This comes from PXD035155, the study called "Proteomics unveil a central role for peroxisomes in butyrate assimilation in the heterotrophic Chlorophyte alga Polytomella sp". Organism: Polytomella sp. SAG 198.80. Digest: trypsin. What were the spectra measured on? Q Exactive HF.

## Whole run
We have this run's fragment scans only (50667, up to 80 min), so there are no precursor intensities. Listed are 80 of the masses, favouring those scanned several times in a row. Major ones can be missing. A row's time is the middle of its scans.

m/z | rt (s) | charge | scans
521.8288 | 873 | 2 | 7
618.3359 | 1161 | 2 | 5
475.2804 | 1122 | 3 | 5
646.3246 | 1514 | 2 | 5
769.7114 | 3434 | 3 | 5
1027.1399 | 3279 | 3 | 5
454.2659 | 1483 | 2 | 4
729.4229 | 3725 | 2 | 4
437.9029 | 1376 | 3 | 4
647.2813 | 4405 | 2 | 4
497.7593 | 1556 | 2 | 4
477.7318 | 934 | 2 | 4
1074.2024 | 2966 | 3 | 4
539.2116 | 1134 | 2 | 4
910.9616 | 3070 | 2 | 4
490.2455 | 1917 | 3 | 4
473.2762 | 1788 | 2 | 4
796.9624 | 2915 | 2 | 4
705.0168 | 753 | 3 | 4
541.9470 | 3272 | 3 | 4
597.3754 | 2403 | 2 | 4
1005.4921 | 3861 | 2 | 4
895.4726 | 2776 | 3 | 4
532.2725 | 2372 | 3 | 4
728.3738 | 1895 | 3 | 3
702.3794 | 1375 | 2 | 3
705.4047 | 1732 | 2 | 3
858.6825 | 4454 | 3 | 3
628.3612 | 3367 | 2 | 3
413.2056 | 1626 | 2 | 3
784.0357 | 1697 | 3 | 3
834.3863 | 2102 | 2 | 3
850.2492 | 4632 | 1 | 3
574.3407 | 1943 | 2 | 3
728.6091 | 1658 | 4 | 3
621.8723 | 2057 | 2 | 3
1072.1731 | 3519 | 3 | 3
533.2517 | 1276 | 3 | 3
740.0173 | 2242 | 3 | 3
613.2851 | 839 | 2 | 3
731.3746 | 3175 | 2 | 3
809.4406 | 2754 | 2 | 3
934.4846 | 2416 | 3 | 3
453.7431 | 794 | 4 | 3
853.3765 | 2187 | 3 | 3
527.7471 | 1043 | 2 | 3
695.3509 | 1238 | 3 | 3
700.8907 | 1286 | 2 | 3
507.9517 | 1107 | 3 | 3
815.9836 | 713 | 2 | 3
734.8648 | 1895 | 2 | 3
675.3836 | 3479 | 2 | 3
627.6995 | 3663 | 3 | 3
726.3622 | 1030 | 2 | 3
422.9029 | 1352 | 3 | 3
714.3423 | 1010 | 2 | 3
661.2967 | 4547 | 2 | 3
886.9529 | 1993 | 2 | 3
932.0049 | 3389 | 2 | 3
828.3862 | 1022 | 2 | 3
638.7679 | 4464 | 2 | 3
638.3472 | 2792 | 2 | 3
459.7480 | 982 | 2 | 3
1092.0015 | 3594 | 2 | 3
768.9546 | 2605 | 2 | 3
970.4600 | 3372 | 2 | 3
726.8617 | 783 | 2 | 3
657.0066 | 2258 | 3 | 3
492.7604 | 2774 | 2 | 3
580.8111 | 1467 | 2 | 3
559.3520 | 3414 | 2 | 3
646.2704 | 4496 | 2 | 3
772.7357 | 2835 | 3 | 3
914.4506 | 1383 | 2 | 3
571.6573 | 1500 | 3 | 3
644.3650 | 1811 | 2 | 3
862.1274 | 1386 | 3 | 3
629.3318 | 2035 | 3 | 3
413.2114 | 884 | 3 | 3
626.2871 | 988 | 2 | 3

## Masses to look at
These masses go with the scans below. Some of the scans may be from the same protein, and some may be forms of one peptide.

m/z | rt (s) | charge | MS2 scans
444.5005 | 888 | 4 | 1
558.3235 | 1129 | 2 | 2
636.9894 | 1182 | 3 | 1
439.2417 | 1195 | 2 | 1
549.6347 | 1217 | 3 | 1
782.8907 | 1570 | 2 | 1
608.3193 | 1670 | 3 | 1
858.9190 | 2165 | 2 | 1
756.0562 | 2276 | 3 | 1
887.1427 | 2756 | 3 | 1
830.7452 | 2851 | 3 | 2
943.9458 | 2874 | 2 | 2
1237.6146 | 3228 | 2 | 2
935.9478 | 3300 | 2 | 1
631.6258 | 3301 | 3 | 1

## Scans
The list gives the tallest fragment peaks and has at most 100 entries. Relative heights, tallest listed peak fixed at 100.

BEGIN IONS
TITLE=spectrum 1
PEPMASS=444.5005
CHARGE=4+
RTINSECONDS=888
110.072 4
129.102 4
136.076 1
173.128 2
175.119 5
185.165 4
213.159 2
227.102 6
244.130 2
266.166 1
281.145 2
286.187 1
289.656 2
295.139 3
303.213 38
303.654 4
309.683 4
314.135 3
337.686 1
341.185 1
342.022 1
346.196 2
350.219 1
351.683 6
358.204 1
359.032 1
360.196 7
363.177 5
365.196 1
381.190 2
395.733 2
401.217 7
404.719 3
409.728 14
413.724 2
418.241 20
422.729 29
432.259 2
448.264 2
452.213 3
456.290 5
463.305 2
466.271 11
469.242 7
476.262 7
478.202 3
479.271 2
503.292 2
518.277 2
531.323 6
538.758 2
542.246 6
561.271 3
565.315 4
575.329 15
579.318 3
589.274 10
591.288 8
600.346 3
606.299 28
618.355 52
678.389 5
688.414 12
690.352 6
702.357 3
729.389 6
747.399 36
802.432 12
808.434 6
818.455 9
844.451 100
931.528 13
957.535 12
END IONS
Possible sequences:
1. KDPQHIVLPESLDKR (high)
Matched peaks: y1 175.119 | y2 303.213 | y3 418.241 | y4 531.323 | y4^2+ 266.166 | y5 618.355 | y5^2+ 309.683 | y6 747.399 | y7 844.451 | y7^2+ 422.729 | y8 957.535 | y8^2+ 479.271 | b2 244.130 | b3 341.185 | b4 469.242 | b5 606.299 | b5^2+ 303.654 | b6^2+ 360.196 | b7 818.455 | b7^2+ 409.728 | b8 931.528 | b8^2+ 466.271 | b10^2+ 579.318 | y2-NH3 286.187 | y3-NH3 401.217 | y5-H2O 600.346 | y6-H2O 729.389 | y6-H2O^2+ 365.196 | y7-H2O^2+ 413.724 | b2-NH3 227.102 | b4-NH3 452.213 | b5-NH3 589.274 | b5-NH3^2+ 295.139 | b6-NH3 702.357 | b6-NH3^2+ 351.683 | internal-IV-CO 185.165 | internal-IV 213.159 | internal-PES 314.135 | internal-HIV 350.219 | internal-PQH 363.177 | internal-HIVL 463.305 | internal-PQHI 476.262 | internal-DPQH 478.202 | internal-PESLD 542.246 | internal-PQHIV 575.329 | internal-PQHIVL 688.414 | immonium H 110.072

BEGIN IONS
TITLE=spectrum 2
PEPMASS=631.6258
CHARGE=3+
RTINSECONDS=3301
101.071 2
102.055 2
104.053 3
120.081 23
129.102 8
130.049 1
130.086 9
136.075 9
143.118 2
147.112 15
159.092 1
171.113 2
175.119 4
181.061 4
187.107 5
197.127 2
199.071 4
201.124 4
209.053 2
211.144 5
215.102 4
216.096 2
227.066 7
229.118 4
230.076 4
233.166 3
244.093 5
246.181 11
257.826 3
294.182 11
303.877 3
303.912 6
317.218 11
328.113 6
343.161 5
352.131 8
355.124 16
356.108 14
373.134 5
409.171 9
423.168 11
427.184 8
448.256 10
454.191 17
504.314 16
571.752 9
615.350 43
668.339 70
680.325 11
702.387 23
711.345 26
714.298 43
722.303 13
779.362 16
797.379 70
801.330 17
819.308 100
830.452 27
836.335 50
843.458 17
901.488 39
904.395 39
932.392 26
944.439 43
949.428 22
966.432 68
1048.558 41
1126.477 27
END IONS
Possible sequences:
1. QDEVLDNIFEGYMAVK with a sodium ion in place of a proton (+21.982 Da); the site is not settled (fairly high)
Matched peaks: y1 147.112 | y2 246.181 | y3 317.218 | y4 448.256 | y6 668.339 | y7 797.379 | y8 944.439 | y12^2+ 711.345 | b2 244.093 | b3 373.134 | b6 722.303 | b7 836.335 | b8 949.428 | y1-H2O 129.102 | y1-NH3 130.086 | y7-H2O 779.362 | b2-NH3 227.066 | b3-H2O 355.124 | b3-NH3 356.108 | b4-H2O 454.191 | b7-NH3 819.308 | b8-NH3 932.392 | a1 101.071 | a2 216.096 | internal-AV-CO 143.118 | internal-AV 171.113 | internal-EV-CO 201.124 | internal-EV 229.118 | internal-GYM 352.131 | internal-GYMA 423.168 | immonium E 102.055 | immonium M 104.053 | immonium F 120.081 | immonium Y 136.075

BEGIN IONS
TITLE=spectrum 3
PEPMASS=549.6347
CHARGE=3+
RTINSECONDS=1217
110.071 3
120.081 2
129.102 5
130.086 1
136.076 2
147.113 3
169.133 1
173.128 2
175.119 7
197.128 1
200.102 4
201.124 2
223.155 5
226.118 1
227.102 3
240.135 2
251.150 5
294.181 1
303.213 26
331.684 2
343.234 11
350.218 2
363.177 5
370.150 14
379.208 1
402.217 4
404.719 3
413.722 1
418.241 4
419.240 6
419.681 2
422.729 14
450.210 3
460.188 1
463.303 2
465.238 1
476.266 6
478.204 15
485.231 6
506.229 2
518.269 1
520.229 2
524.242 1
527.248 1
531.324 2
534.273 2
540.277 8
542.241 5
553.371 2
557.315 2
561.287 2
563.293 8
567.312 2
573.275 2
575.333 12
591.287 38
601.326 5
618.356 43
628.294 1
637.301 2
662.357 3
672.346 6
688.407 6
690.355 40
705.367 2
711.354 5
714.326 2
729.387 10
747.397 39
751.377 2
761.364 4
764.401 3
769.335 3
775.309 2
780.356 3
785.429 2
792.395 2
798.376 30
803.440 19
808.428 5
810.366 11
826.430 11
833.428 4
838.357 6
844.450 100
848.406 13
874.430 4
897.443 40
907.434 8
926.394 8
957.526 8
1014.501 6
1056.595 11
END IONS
Against scan 1, the neutral mass is about 128.09 Da lighter. The peaks in common include that scan's y2, y3, y4, y5, y6, y7, y7^2+ and y8. Moved by the same mass: that scan's b5 to 478.204 (b4 here), b7 to 690.355 (b6 here), b8 to 803.440 (b7 here).
Possible sequences:
1. DPQHIVLPESLDKR (high)
Matched peaks: y1 175.119 | y2 303.213 | y3 418.241 | y4 531.324 | y5 618.356 | y6 747.397 | y7 844.450 | y7^2+ 422.729 | y8 957.526 | y9 1056.595 | b4 478.204 | b5 591.287 | b6 690.355 | b7 803.440 | y5-NH3 601.326 | y6-H2O 729.387 | y7-H2O^2+ 413.722 | b4-H2O 460.188 | b5-H2O 573.275 | b6-H2O 672.346 | b7-H2O 785.429 | a4 450.210 | a5 563.293 | a6 662.357 | internal-SL-CO 173.128 | internal-SL 201.124 | internal-HI-CO 223.155 | internal-PQ 226.118 | internal-PE 227.102 | internal-HI 251.150 | internal-HIV 350.218 | internal-PQH 363.177 | internal-QHI 379.208 | internal-HIVL 463.303 | internal-PESLD 542.241 | internal-PQHIV 575.333 | immonium H 110.071

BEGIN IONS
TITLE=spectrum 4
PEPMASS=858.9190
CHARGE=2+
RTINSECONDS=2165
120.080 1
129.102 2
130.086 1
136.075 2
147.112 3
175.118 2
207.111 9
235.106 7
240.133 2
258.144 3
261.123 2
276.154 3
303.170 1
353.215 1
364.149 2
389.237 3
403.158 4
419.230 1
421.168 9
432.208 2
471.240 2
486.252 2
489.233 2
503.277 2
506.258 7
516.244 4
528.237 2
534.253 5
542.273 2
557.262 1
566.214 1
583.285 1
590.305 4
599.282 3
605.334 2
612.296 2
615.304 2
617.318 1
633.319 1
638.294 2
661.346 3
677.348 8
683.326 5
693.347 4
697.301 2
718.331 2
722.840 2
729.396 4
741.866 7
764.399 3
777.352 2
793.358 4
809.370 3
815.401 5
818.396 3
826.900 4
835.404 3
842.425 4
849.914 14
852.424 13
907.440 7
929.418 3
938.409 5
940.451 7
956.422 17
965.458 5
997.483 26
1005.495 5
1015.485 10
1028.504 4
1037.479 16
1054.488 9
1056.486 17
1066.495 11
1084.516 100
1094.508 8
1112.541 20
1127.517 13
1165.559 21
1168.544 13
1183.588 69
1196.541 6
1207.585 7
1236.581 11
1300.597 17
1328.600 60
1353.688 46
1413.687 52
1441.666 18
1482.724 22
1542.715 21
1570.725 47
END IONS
Possible sequences: unidentified

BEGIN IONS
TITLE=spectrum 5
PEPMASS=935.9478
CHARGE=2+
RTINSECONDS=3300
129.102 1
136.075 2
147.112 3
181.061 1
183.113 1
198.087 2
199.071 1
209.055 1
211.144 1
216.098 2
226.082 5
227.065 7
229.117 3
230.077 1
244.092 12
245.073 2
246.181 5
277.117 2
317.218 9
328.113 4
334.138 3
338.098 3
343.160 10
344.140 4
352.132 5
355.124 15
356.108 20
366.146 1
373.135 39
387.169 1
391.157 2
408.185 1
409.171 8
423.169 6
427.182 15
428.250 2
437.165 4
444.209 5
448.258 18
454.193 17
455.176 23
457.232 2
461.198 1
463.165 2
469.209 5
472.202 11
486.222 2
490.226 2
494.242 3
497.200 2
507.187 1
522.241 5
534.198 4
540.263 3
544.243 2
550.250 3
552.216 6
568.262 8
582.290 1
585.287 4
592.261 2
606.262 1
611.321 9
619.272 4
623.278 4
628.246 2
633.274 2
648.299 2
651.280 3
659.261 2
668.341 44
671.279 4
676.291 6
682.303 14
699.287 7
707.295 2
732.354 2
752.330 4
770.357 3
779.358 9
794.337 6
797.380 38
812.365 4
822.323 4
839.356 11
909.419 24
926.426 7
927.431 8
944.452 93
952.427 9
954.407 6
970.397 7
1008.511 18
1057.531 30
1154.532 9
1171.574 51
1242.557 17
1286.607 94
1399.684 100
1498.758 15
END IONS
Compared with scan 2, the neutral mass is about 21.97 Da lighter. Recurring here: that scan's b3, y1, y2, y3, y4, y6, y7 and y8.
Possible sequences:
1. QDEVLDNIFEGYMAVK (high)
Matched peaks: y1 147.112 | y2 246.181 | y3 317.218 | y4 448.258 | y5 611.321 | y6 668.341 | y7 797.380 | y8 944.452 | y9 1057.531 | y10 1171.574 | y11 1286.607 | y12 1399.684 | y13 1498.758 | b2 244.092 | b3 373.135 | b4 472.202 | b5 585.287 | b8 927.431 | y1-H2O 129.102 | b2-H2O 226.082 | b2-NH3 227.065 | b3-H2O 355.124 | b3-NH3 356.108 | b4-H2O 454.193 | b4-NH3 455.176 | b5-NH3 568.262 | b6-H2O 682.303 | b11-H2O 1242.557 | a2 216.098 | a4 444.209 | internal-EV 229.117 | internal-DN 230.077 | internal-FE 277.117 | internal-FEG 334.138 | internal-LDN 343.160 | internal-GYM 352.132 | internal-YMA 366.146 | internal-GYMA 423.169 | internal-DNIF 490.226 | internal-FEGY 497.200 | immonium Y 136.075

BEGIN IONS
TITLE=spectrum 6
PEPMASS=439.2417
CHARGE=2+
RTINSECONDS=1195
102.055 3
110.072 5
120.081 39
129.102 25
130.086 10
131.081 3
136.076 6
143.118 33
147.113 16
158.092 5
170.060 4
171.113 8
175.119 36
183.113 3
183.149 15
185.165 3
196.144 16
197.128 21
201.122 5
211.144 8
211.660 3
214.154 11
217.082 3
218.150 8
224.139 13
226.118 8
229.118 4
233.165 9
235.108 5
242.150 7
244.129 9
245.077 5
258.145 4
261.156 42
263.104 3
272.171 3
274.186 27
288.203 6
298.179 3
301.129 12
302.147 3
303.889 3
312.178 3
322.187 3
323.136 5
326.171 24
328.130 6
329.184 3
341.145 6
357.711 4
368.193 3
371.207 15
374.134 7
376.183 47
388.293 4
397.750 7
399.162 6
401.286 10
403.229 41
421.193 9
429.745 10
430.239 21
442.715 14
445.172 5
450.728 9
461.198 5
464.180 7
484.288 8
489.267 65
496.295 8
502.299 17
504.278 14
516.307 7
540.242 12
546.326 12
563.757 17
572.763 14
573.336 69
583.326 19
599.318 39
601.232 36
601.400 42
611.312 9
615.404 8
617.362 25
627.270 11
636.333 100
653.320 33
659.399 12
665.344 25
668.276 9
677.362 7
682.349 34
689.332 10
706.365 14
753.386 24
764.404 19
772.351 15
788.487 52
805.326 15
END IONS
Possible sequences:
1. QLFLDNK (high)
Matched peaks: y1 147.113 | y2 261.156 | y3 376.183 | y4 489.267 | y5 636.333 | b2 242.150 | b4 502.299 | y1-H2O 129.102 | y1-NH3 130.086 | y2-NH3 244.129 | b2-H2O 224.139 | b3-H2O 371.207 | b4-H2O 484.288 | b5-H2O 599.318 | a2 214.154 | precursor-H2O^2+ 430.239 | immonium F 120.081

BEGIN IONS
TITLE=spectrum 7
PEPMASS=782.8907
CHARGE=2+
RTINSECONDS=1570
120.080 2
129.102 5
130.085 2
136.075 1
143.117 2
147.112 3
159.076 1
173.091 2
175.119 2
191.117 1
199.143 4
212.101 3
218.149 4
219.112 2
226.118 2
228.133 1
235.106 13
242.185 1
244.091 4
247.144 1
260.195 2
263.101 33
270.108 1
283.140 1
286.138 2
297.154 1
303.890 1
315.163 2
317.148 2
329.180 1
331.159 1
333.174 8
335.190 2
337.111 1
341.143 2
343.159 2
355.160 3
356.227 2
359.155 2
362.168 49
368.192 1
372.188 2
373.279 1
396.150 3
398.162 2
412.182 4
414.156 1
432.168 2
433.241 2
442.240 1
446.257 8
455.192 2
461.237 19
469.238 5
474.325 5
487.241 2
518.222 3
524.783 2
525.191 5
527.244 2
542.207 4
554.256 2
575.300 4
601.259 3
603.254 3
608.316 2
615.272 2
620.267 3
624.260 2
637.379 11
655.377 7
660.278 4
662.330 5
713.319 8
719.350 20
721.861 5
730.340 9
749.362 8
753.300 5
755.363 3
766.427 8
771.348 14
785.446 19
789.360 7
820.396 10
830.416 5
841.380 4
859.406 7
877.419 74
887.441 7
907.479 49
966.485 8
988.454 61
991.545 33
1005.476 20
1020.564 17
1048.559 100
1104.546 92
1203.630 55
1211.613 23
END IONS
Possible sequences:
1. DFVVVQGTGSEIDAK (high)
Matched peaks: y1 147.112 | y2 218.149 | y3 333.174 | y4 446.257 | y5 575.300 | y6 662.330 | y7 719.350 | y8 820.396 | y9 877.419 | y10 1005.476 | y11 1104.546 | b2 263.101 | b3 362.168 | b4 461.237 | y1-H2O 129.102 | y1-NH3 130.085 | y3-H2O 315.163 | y9-H2O 859.406 | y10-NH3 988.454 | a2 235.106 | a4 433.241 | internal-GT 159.076 | internal-VV 199.143 | internal-VQ 228.133 | internal-FV 247.144 | immonium F 120.080
Probable second peptide in the scan: ATGEGVGPQEYTLIK, 2+, precursor 781.91. Ions: b2 173.091 | y2 260.195 | b4 359.155 | y3 373.279 | y4 474.325 | y6 766.427 | y8 991.545 | y9 1048.559

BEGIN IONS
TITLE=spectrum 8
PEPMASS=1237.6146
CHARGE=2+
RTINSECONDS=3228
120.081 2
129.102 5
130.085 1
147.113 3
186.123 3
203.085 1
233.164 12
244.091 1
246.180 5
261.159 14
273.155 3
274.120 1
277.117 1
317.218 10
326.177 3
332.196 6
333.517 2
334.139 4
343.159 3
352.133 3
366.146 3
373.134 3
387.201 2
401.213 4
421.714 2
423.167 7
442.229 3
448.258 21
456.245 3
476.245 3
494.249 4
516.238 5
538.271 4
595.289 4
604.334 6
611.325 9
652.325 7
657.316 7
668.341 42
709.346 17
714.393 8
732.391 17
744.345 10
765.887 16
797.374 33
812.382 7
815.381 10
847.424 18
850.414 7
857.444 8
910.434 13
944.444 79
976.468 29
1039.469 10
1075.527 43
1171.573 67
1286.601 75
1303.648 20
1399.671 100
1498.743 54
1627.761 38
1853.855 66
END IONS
Compared with scan 5, this peptide measures about 603.33 Da heavier. Shared peaks include scan 5's y5, y6, y7, y8, y10, y11, y12 and y13. Shifted by that mass: that scan's b2 to 847.424 (b8 here), b3 to 976.468 (b9 here), b4 to 1075.527 (b10 here).
Possible sequences:
1. FLASGKQDEVLDNIFEGYMAVK (high)
Matched peaks: y1 147.113 | y2 246.180 | y3 317.218 | y4 448.258 | y5 611.325 | y6 668.341 | y7 797.374 | y8 944.444 | y10 1171.573 | y11 1286.601 | y12 1399.671 | y13 1498.743 | y14 1627.761 | b2 261.159 | b3 332.196 | b5 476.245 | b6 604.334 | b7 732.391 | b8 847.424 | b9 976.468 | b10 1075.527 | b12 1303.648 | b12^2+ 652.325 | b13^2+ 709.346 | b14^2+ 765.887 | y1-H2O 129.102 | y1-NH3 130.085 | y16-NH3 1853.855 | b4-H2O 401.213 | b7-H2O 714.393 | a2 233.164 | internal-GK 186.123 | internal-MA 203.085 | internal-QD 244.091 | internal-SGK 273.155 | internal-FE 277.117 | internal-FEG 334.139 | internal-LDN 343.159 | internal-GYM 352.133 | internal-YMA 366.146 | internal-QDE 373.134 | internal-GYMA 423.167 | internal-VLDN 442.229 | internal-LDNI 456.245 | immonium F 120.081

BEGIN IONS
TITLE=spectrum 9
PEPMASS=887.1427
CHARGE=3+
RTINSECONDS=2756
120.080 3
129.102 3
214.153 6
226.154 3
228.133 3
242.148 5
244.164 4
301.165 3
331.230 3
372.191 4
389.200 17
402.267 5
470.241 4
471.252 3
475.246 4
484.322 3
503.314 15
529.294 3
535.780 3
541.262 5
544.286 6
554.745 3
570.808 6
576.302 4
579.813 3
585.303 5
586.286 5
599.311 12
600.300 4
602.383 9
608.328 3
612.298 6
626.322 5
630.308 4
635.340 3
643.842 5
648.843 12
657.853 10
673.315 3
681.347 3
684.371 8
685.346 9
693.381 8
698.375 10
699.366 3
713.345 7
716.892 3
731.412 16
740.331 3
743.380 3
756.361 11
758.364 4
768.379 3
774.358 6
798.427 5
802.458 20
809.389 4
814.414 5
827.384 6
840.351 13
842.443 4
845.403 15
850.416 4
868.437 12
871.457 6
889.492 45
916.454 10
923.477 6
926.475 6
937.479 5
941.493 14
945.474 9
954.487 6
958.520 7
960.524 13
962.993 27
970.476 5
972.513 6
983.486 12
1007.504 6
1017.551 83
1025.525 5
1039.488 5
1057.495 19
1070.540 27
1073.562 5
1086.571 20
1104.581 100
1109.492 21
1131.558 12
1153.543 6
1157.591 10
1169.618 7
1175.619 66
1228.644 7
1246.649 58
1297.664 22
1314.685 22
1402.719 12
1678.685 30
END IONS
Possible sequences:
1. QLFLDNKVEVAGVAASGASAEVTAALK (high)
Matched peaks: y3 331.230 | y4 402.267 | y5 503.314 | y6 602.383 | y7 731.412 | y8 802.458 | y9 889.492 | y10 960.524 | y11 1017.551 | y12 1104.581 | y13 1175.619 | y14 1246.649 | y16 1402.719 | b2 242.148 | b8 958.520 | b9^2+ 544.286 | b12 1314.685 | b12^2+ 657.853 | y1-H2O 129.102 | y12-H2O 1086.571 | y13-H2O 1157.591 | y14-H2O 1228.644 | b3-NH3 372.191 | b5-H2O 599.311 | b5-NH3 600.300 | b6-H2O 713.345 | b7-NH3 842.443 | b8-NH3 941.493 | b8-NH3^2+ 471.252 | b9-NH3 1070.540 | b9-NH3^2+ 535.780 | b10-NH3 1169.618 | b10-NH3^2+ 585.303 | b12-NH3 1297.664 | b12-H2O^2+ 648.843 | b13-H2O^2+ 698.375 | a2 214.153 | internal-VAG 228.133 | immonium F 120.080

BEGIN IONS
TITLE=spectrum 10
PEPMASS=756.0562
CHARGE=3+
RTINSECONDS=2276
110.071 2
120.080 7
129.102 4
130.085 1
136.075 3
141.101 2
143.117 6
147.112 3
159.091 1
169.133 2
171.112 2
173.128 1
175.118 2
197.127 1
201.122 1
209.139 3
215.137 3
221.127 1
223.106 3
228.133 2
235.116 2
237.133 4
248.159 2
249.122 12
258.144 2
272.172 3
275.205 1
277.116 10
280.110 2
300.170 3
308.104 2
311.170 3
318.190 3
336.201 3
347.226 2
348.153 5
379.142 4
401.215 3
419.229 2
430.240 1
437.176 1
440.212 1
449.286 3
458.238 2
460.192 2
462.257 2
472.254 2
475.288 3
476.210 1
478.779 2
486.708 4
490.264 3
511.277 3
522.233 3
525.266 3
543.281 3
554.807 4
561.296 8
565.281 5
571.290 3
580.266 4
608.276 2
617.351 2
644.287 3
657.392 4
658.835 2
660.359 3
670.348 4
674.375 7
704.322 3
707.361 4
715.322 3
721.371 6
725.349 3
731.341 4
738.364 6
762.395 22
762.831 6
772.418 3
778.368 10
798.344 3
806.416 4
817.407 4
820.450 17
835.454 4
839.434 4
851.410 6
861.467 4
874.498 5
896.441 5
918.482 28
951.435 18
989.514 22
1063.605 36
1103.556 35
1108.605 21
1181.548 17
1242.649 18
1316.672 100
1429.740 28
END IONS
Possible sequences:
1. FEAAGITFIGGVNAGVSAEEAKK (high)
Matched peaks: y1 147.112 | y2 275.205 | y4 475.288 | y7 762.395 | y8 861.467 | y9 918.482 | y10 989.514 | y11 1103.556 | y14 1316.672 | y14^2+ 658.835 | y15 1429.740 | y17^2+ 839.434 | b2 277.116 | b3 348.153 | b5 476.210 | y1-H2O 129.102 | y1-NH3 130.085 | y11-H2O^2+ 543.281 | b6-H2O 571.290 | a2 249.122 | internal-GI-CO 143.117 | internal-GI 171.112 | internal-IT-H2O 197.127 | internal-IT 215.137 | internal-IGG 228.133 | internal-VSA 258.144 | internal-GITF 419.229 | immonium F 120.080

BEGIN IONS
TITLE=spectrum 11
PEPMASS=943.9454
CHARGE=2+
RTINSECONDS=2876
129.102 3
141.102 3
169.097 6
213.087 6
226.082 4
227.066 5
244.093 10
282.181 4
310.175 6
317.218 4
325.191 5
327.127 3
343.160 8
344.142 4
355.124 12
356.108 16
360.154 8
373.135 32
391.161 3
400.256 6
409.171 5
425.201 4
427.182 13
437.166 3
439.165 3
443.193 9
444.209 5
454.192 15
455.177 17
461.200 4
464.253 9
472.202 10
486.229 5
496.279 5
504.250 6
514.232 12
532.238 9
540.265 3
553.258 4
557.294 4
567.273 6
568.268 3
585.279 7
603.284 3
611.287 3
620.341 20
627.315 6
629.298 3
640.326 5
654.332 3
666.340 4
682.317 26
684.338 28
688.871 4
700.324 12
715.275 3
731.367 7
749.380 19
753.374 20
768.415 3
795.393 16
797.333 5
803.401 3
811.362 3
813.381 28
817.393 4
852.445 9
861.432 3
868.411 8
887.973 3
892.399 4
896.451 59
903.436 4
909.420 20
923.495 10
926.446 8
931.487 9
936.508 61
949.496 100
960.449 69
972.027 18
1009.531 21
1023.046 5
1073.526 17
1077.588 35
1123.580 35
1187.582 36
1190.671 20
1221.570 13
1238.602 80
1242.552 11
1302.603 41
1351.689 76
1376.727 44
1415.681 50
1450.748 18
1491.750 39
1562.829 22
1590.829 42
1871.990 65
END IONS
Relative to scan 5, the neutral mass is about 16.00 Da heavier. The peaks in common include scan 5's b2, b3, b4 and y3. Shifted by that mass: that scan's y4 to 464.253, y5 to 627.315, y6 to 684.338, y7 to 813.381, y8 to 960.449.
Possible sequences:
1. QDEVLDNIFEGYM[Oxidation]AVK (high)
Matched peaks: y3 317.218 | y4 464.253 | y5 627.315 | y6 684.338 | y7 813.381 | y8 960.449 | y9 1073.526 | y10 1187.582 | y11 1302.603 | y12 1415.681 | b2 244.093 | b3 373.135 | b4 472.202 | y1-H2O 129.102 | y4-CH4SO 400.256 | y6-CH4SO 620.341 | y7-CH4SO 749.380 | y8-CH4SO 896.451 | y9-CH4SO 1009.531 | y10-CH4SO 1123.580 | y11-CH4SO 1238.602 | y12-CH4SO 1351.689 | y13-CH4SO 1450.748 | b2-H2O 226.082 | b2-NH3 227.066 | b3-H2O 355.124 | b3-NH3 356.108 | b4-H2O 454.192 | b4-NH3 455.177 | b5-H2O 567.273 | b7-NH3 797.333 | b8-H2O 909.420 | b11-H2O 1242.552 | a4 444.209 | internal-LDN 343.160 | internal-DEV 344.142 | internal-GYM[Oxidation]A 439.165

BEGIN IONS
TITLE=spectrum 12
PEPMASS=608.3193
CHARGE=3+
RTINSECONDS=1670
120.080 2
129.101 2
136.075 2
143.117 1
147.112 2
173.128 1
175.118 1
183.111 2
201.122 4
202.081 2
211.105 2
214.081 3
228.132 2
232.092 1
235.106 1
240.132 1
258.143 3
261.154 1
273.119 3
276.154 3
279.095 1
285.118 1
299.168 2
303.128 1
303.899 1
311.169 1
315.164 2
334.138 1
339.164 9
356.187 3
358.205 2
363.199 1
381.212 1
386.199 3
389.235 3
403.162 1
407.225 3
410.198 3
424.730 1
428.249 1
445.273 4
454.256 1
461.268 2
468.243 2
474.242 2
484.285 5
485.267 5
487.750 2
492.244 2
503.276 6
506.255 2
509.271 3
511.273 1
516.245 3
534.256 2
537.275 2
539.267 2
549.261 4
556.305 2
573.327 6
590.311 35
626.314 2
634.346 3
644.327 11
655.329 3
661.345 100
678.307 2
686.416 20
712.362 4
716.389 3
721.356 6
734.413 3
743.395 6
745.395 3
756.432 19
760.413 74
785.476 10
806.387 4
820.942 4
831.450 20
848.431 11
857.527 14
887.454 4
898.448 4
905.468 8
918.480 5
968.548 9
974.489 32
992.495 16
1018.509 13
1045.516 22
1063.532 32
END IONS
Possible sequences:
1. KSFEGLVSGSAVASNLEK (high)
Matched peaks: y1 147.112 | y2 276.154 | y3 389.235 | y4 503.276 | y5 590.311 | y6 661.345 | y7 760.413 | y8 831.450 | y9 918.480 | b3 363.199 | b4 492.244 | b5 549.261 | b7^2+ 381.212 | b8^2+ 424.730 | b9 905.468 | b10 992.495 | b11 1063.532 | y1-H2O 129.101 | y2-H2O 258.143 | y4-H2O 485.267 | y8-H2O^2+ 407.225 | b6-H2O 644.327 | b7-H2O 743.395 | b9-H2O 887.454 | b10-H2O 974.489 | b10-H2O^2+ 487.750 | b11-H2O 1045.516 | internal-SN 202.081 | internal-SGS-H2O 214.081 | internal-NL 228.132 | internal-SGS 232.092 | internal-SF 235.106 | internal-ASN 273.119 | internal-SGSA 303.128 | internal-SNL 315.164 | internal-FEG 334.138 | internal-ASNL 386.199 | immonium F 120.080

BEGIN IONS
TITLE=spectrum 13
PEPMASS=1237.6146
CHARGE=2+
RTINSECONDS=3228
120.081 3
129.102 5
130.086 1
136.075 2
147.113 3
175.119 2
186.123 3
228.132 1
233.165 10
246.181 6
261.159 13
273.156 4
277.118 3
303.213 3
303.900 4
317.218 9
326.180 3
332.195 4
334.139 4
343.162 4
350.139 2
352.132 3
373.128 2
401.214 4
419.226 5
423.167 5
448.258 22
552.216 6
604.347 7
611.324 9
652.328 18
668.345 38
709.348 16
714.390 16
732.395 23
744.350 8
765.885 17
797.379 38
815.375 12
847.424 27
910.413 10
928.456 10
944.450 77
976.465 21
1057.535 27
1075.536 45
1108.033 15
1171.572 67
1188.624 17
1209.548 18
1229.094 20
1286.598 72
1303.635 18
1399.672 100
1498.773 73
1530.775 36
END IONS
Same precursor as scan 8 and at about the same time. Shared peaks include scan 8's y5, y6, y7, y8, y10, y11, y12 and y13.
Possible sequences:
1. FLASGKQDEVLDNIFEGYMAVK (high)
Matched peaks: y1 147.113 | y2 246.181 | y3 317.218 | y4 448.258 | y5 611.324 | y6 668.345 | y7 797.379 | y8 944.450 | y9 1057.535 | y10 1171.572 | y11 1286.598 | y12 1399.672 | y13 1498.773 | b2 261.159 | b3 332.195 | b4 419.226 | b6 604.347 | b7 732.395 | b8 847.424 | b9 976.465 | b10 1075.536 | b11 1188.624 | b12 1303.635 | b12^2+ 652.328 | b13^2+ 709.348 | b14 1530.775 | b14^2+ 765.885 | y1-H2O 129.102 | y1-NH3 130.086 | b4-H2O 401.214 | b7-H2O 714.390 | a2 233.165 | precursor-NH3^2+ 1229.094 | internal-GK 186.123 | internal-NI 228.132 | internal-SGK 273.156 | internal-FE 277.118 | internal-FEG 334.139 | internal-LDN 343.162 | internal-GYM 352.132 | internal-GYMA 423.167 | immonium F 120.081 | immonium Y 136.075

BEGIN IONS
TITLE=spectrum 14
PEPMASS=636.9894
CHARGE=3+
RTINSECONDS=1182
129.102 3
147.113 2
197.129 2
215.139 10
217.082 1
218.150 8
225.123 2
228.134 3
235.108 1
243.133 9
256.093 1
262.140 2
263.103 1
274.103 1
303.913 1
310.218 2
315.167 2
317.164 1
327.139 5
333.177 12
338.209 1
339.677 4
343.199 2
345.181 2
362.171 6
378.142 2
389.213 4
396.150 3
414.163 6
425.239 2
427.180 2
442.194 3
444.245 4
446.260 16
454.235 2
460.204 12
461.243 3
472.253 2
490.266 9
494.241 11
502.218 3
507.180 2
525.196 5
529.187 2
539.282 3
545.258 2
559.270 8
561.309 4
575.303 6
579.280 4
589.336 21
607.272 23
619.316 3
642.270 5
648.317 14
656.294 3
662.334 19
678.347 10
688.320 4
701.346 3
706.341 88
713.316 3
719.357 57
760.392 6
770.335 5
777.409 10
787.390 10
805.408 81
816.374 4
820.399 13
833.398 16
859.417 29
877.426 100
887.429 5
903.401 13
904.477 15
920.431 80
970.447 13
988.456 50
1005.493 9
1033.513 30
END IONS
Compared with scan 7, this peptide measures about 344.18 Da heavier. The peaks in common include scan 7's y3, y4, y5, y6, y7, y8, y9 and y10. Shifted by that mass: scan 7's b2 to 607.272 (b5 here), b3 to 706.341 (b6 here), b4 to 805.408 (b7 here).
Possible sequences:
1. SEKDFVVVQGTGSEIDAK (high)
Matched peaks: y1 147.113 | y2 218.150 | y3 333.177 | y4 446.260 | y5 575.303 | y6 662.334 | y7 719.357 | y8 820.399 | y9 877.426 | y10 1005.493 | b2 217.082 | b3 345.181 | b4 460.204 | b5 607.272 | b6 706.341 | b7 805.408 | b8 904.477 | y1-H2O 129.102 | y3-H2O 315.167 | y7-H2O 701.346 | y9-H2O 859.417 | y10-NH3 988.456 | y10-H2O^2+ 494.241 | b4-H2O 442.194 | a5 579.280 | a6 678.347 | a7 777.409 | internal-EI-CO 215.139 | internal-EI-H2O 225.123 | internal-VQ 228.134 | internal-DF-CO 235.108 | internal-EI 243.133 | internal-GSE-H2O 256.093 | internal-DF 263.103 | internal-GSE 274.103 | internal-DFV 362.171 | internal-KDFV 490.266

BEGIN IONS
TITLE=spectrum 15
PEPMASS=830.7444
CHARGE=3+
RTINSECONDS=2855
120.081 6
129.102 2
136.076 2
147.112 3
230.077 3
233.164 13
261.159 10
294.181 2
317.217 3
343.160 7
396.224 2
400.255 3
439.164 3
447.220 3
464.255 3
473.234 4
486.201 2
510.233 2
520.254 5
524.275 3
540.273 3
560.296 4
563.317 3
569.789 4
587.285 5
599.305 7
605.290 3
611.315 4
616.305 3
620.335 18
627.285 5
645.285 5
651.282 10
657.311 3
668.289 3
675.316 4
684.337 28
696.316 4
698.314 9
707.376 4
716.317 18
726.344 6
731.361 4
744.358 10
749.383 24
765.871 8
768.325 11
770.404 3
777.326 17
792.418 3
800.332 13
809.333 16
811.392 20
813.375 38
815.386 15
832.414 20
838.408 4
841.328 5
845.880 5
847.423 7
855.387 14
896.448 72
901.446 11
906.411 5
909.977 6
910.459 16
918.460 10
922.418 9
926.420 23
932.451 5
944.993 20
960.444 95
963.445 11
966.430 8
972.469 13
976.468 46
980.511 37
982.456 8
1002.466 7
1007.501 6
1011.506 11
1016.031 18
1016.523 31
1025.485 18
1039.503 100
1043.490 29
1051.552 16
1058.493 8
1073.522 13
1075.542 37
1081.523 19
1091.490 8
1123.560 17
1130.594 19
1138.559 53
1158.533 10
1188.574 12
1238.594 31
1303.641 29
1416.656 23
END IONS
Against scan 8, the neutral mass is about 16.00 Da heavier. The peaks in common include scan 8's b2, b8, b9, b10, b12, y1 and y3. Moved by the same mass: that scan's y4 to 464.255, y6 to 684.337, y7 to 813.375, y8 to 960.444.
Possible sequences:
1. FLASGKQDEVLDNIFEGYM[Oxidation]AVK (high)
Matched peaks: y1 147.112 | y3 317.217 | y4 464.255 | y6 684.337 | y7 813.375 | y8 960.444 | y9 1073.522 | b2 261.159 | b8 847.423 | b9 976.468 | b10 1075.542 | b12 1303.641 | b17^2+ 932.451 | y1-H2O 129.102 | y4-CH4SO 400.255 | y4-NH3 447.220 | y5-CH4SO 563.317 | y6-CH4SO 620.335 | y7-CH4SO 749.383 | y8-CH4SO 896.448 | y11-CH4SO 1238.594 | b10-NH3 1058.493 | a2 233.164 | internal-LDN 343.160 | internal-GYM[Oxidation]A 439.164 | immonium F 120.081 | immonium Y 136.076

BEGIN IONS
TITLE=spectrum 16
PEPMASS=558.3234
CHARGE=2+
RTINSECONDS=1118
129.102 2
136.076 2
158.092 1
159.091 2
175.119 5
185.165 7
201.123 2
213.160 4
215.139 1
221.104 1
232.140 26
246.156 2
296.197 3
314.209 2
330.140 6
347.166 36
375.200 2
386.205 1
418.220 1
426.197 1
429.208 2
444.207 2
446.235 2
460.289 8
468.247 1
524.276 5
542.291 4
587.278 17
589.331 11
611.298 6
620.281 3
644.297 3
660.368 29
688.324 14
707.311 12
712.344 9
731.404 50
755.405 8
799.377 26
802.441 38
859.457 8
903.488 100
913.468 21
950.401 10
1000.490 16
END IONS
Possible sequences:
1. VLTAAAEITAR (high)
Matched peaks: y1 175.119 | y2 246.156 | y4 460.289 | y5 589.331 | y6 660.368 | y7 731.404 | y8 802.441 | y9 903.488 | b2 213.160 | b3 314.209 | y1-NH3 158.092 | b3-H2O 296.197 | a2 185.165 | internal-LT 215.139

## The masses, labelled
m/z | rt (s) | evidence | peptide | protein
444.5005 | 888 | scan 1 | KDPQHIVLPESLDKR | Phosphate acetyltransferase (A0A7S0VCB8)
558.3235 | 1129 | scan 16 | VLTAAAEITAR | Phosphate acetyltransferase (A0A7S0VCB8)
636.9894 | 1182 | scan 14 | SEKDFVVVQGTGSEIDAK | Phosphate acetyltransferase (A0A7S0VCB8)
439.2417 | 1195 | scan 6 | QLFLDNK | Phosphate acetyltransferase (A0A7S0VCB8)
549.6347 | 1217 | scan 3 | DPQHIVLPESLDKR | Phosphate acetyltransferase (A0A7S0VCB8)
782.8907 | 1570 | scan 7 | DFVVVQGTGSEIDAK | Phosphate acetyltransferase (A0A7S0VCB8)
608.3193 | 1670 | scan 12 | KSFEGLVSGSAVASNLEK | Phosphate acetyltransferase (A0A7S0VCB8)
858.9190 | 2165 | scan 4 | unknown | -
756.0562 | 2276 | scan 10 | FEAAGITFIGGVNAGVSAEEAKK | Phosphate acetyltransferase (A0A7S0VCB8)
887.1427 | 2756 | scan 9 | QLFLDNKVEVAGVAASGASAEVTAALK | Phosphate acetyltransferase (A0A7S0VCB8)
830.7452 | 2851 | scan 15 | FLASGKQDEVLDNIFEGYM[Oxidation]AVK | Phosphate acetyltransferase (A0A7S0VCB8)
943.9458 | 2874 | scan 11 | QDEVLDNIFEGYM[Oxidation]AVK | Phosphate acetyltransferase (A0A7S0VCB8)
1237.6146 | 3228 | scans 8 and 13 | FLASGKQDEVLDNIFEGYMAVK | Phosphate acetyltransferase (A0A7S0VCB8)
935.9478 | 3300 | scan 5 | QDEVLDNIFEGYMAVK | Phosphate acetyltransferase (A0A7S0VCB8)
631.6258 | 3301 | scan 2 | QDEVLDNIFEGYMAVK, carrying a sodium ion in place of a proton (+21.982 Da) at an undetermined site | Phosphate acetyltransferase (A0A7S0VCB8)

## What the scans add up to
- Scans 1, 2, 3, 5, 6, 7, 8, 9, 10, 11, 12, 13, 14, 15 and 16: 11 peptides of Phosphate acetyltransferase (PPAR00522_LOCUS16379, A0A7S0VCB8, Polytomella parva). These scans cover residues 102-141, 173-199, 202-241 and 265-290 of its 583 residues.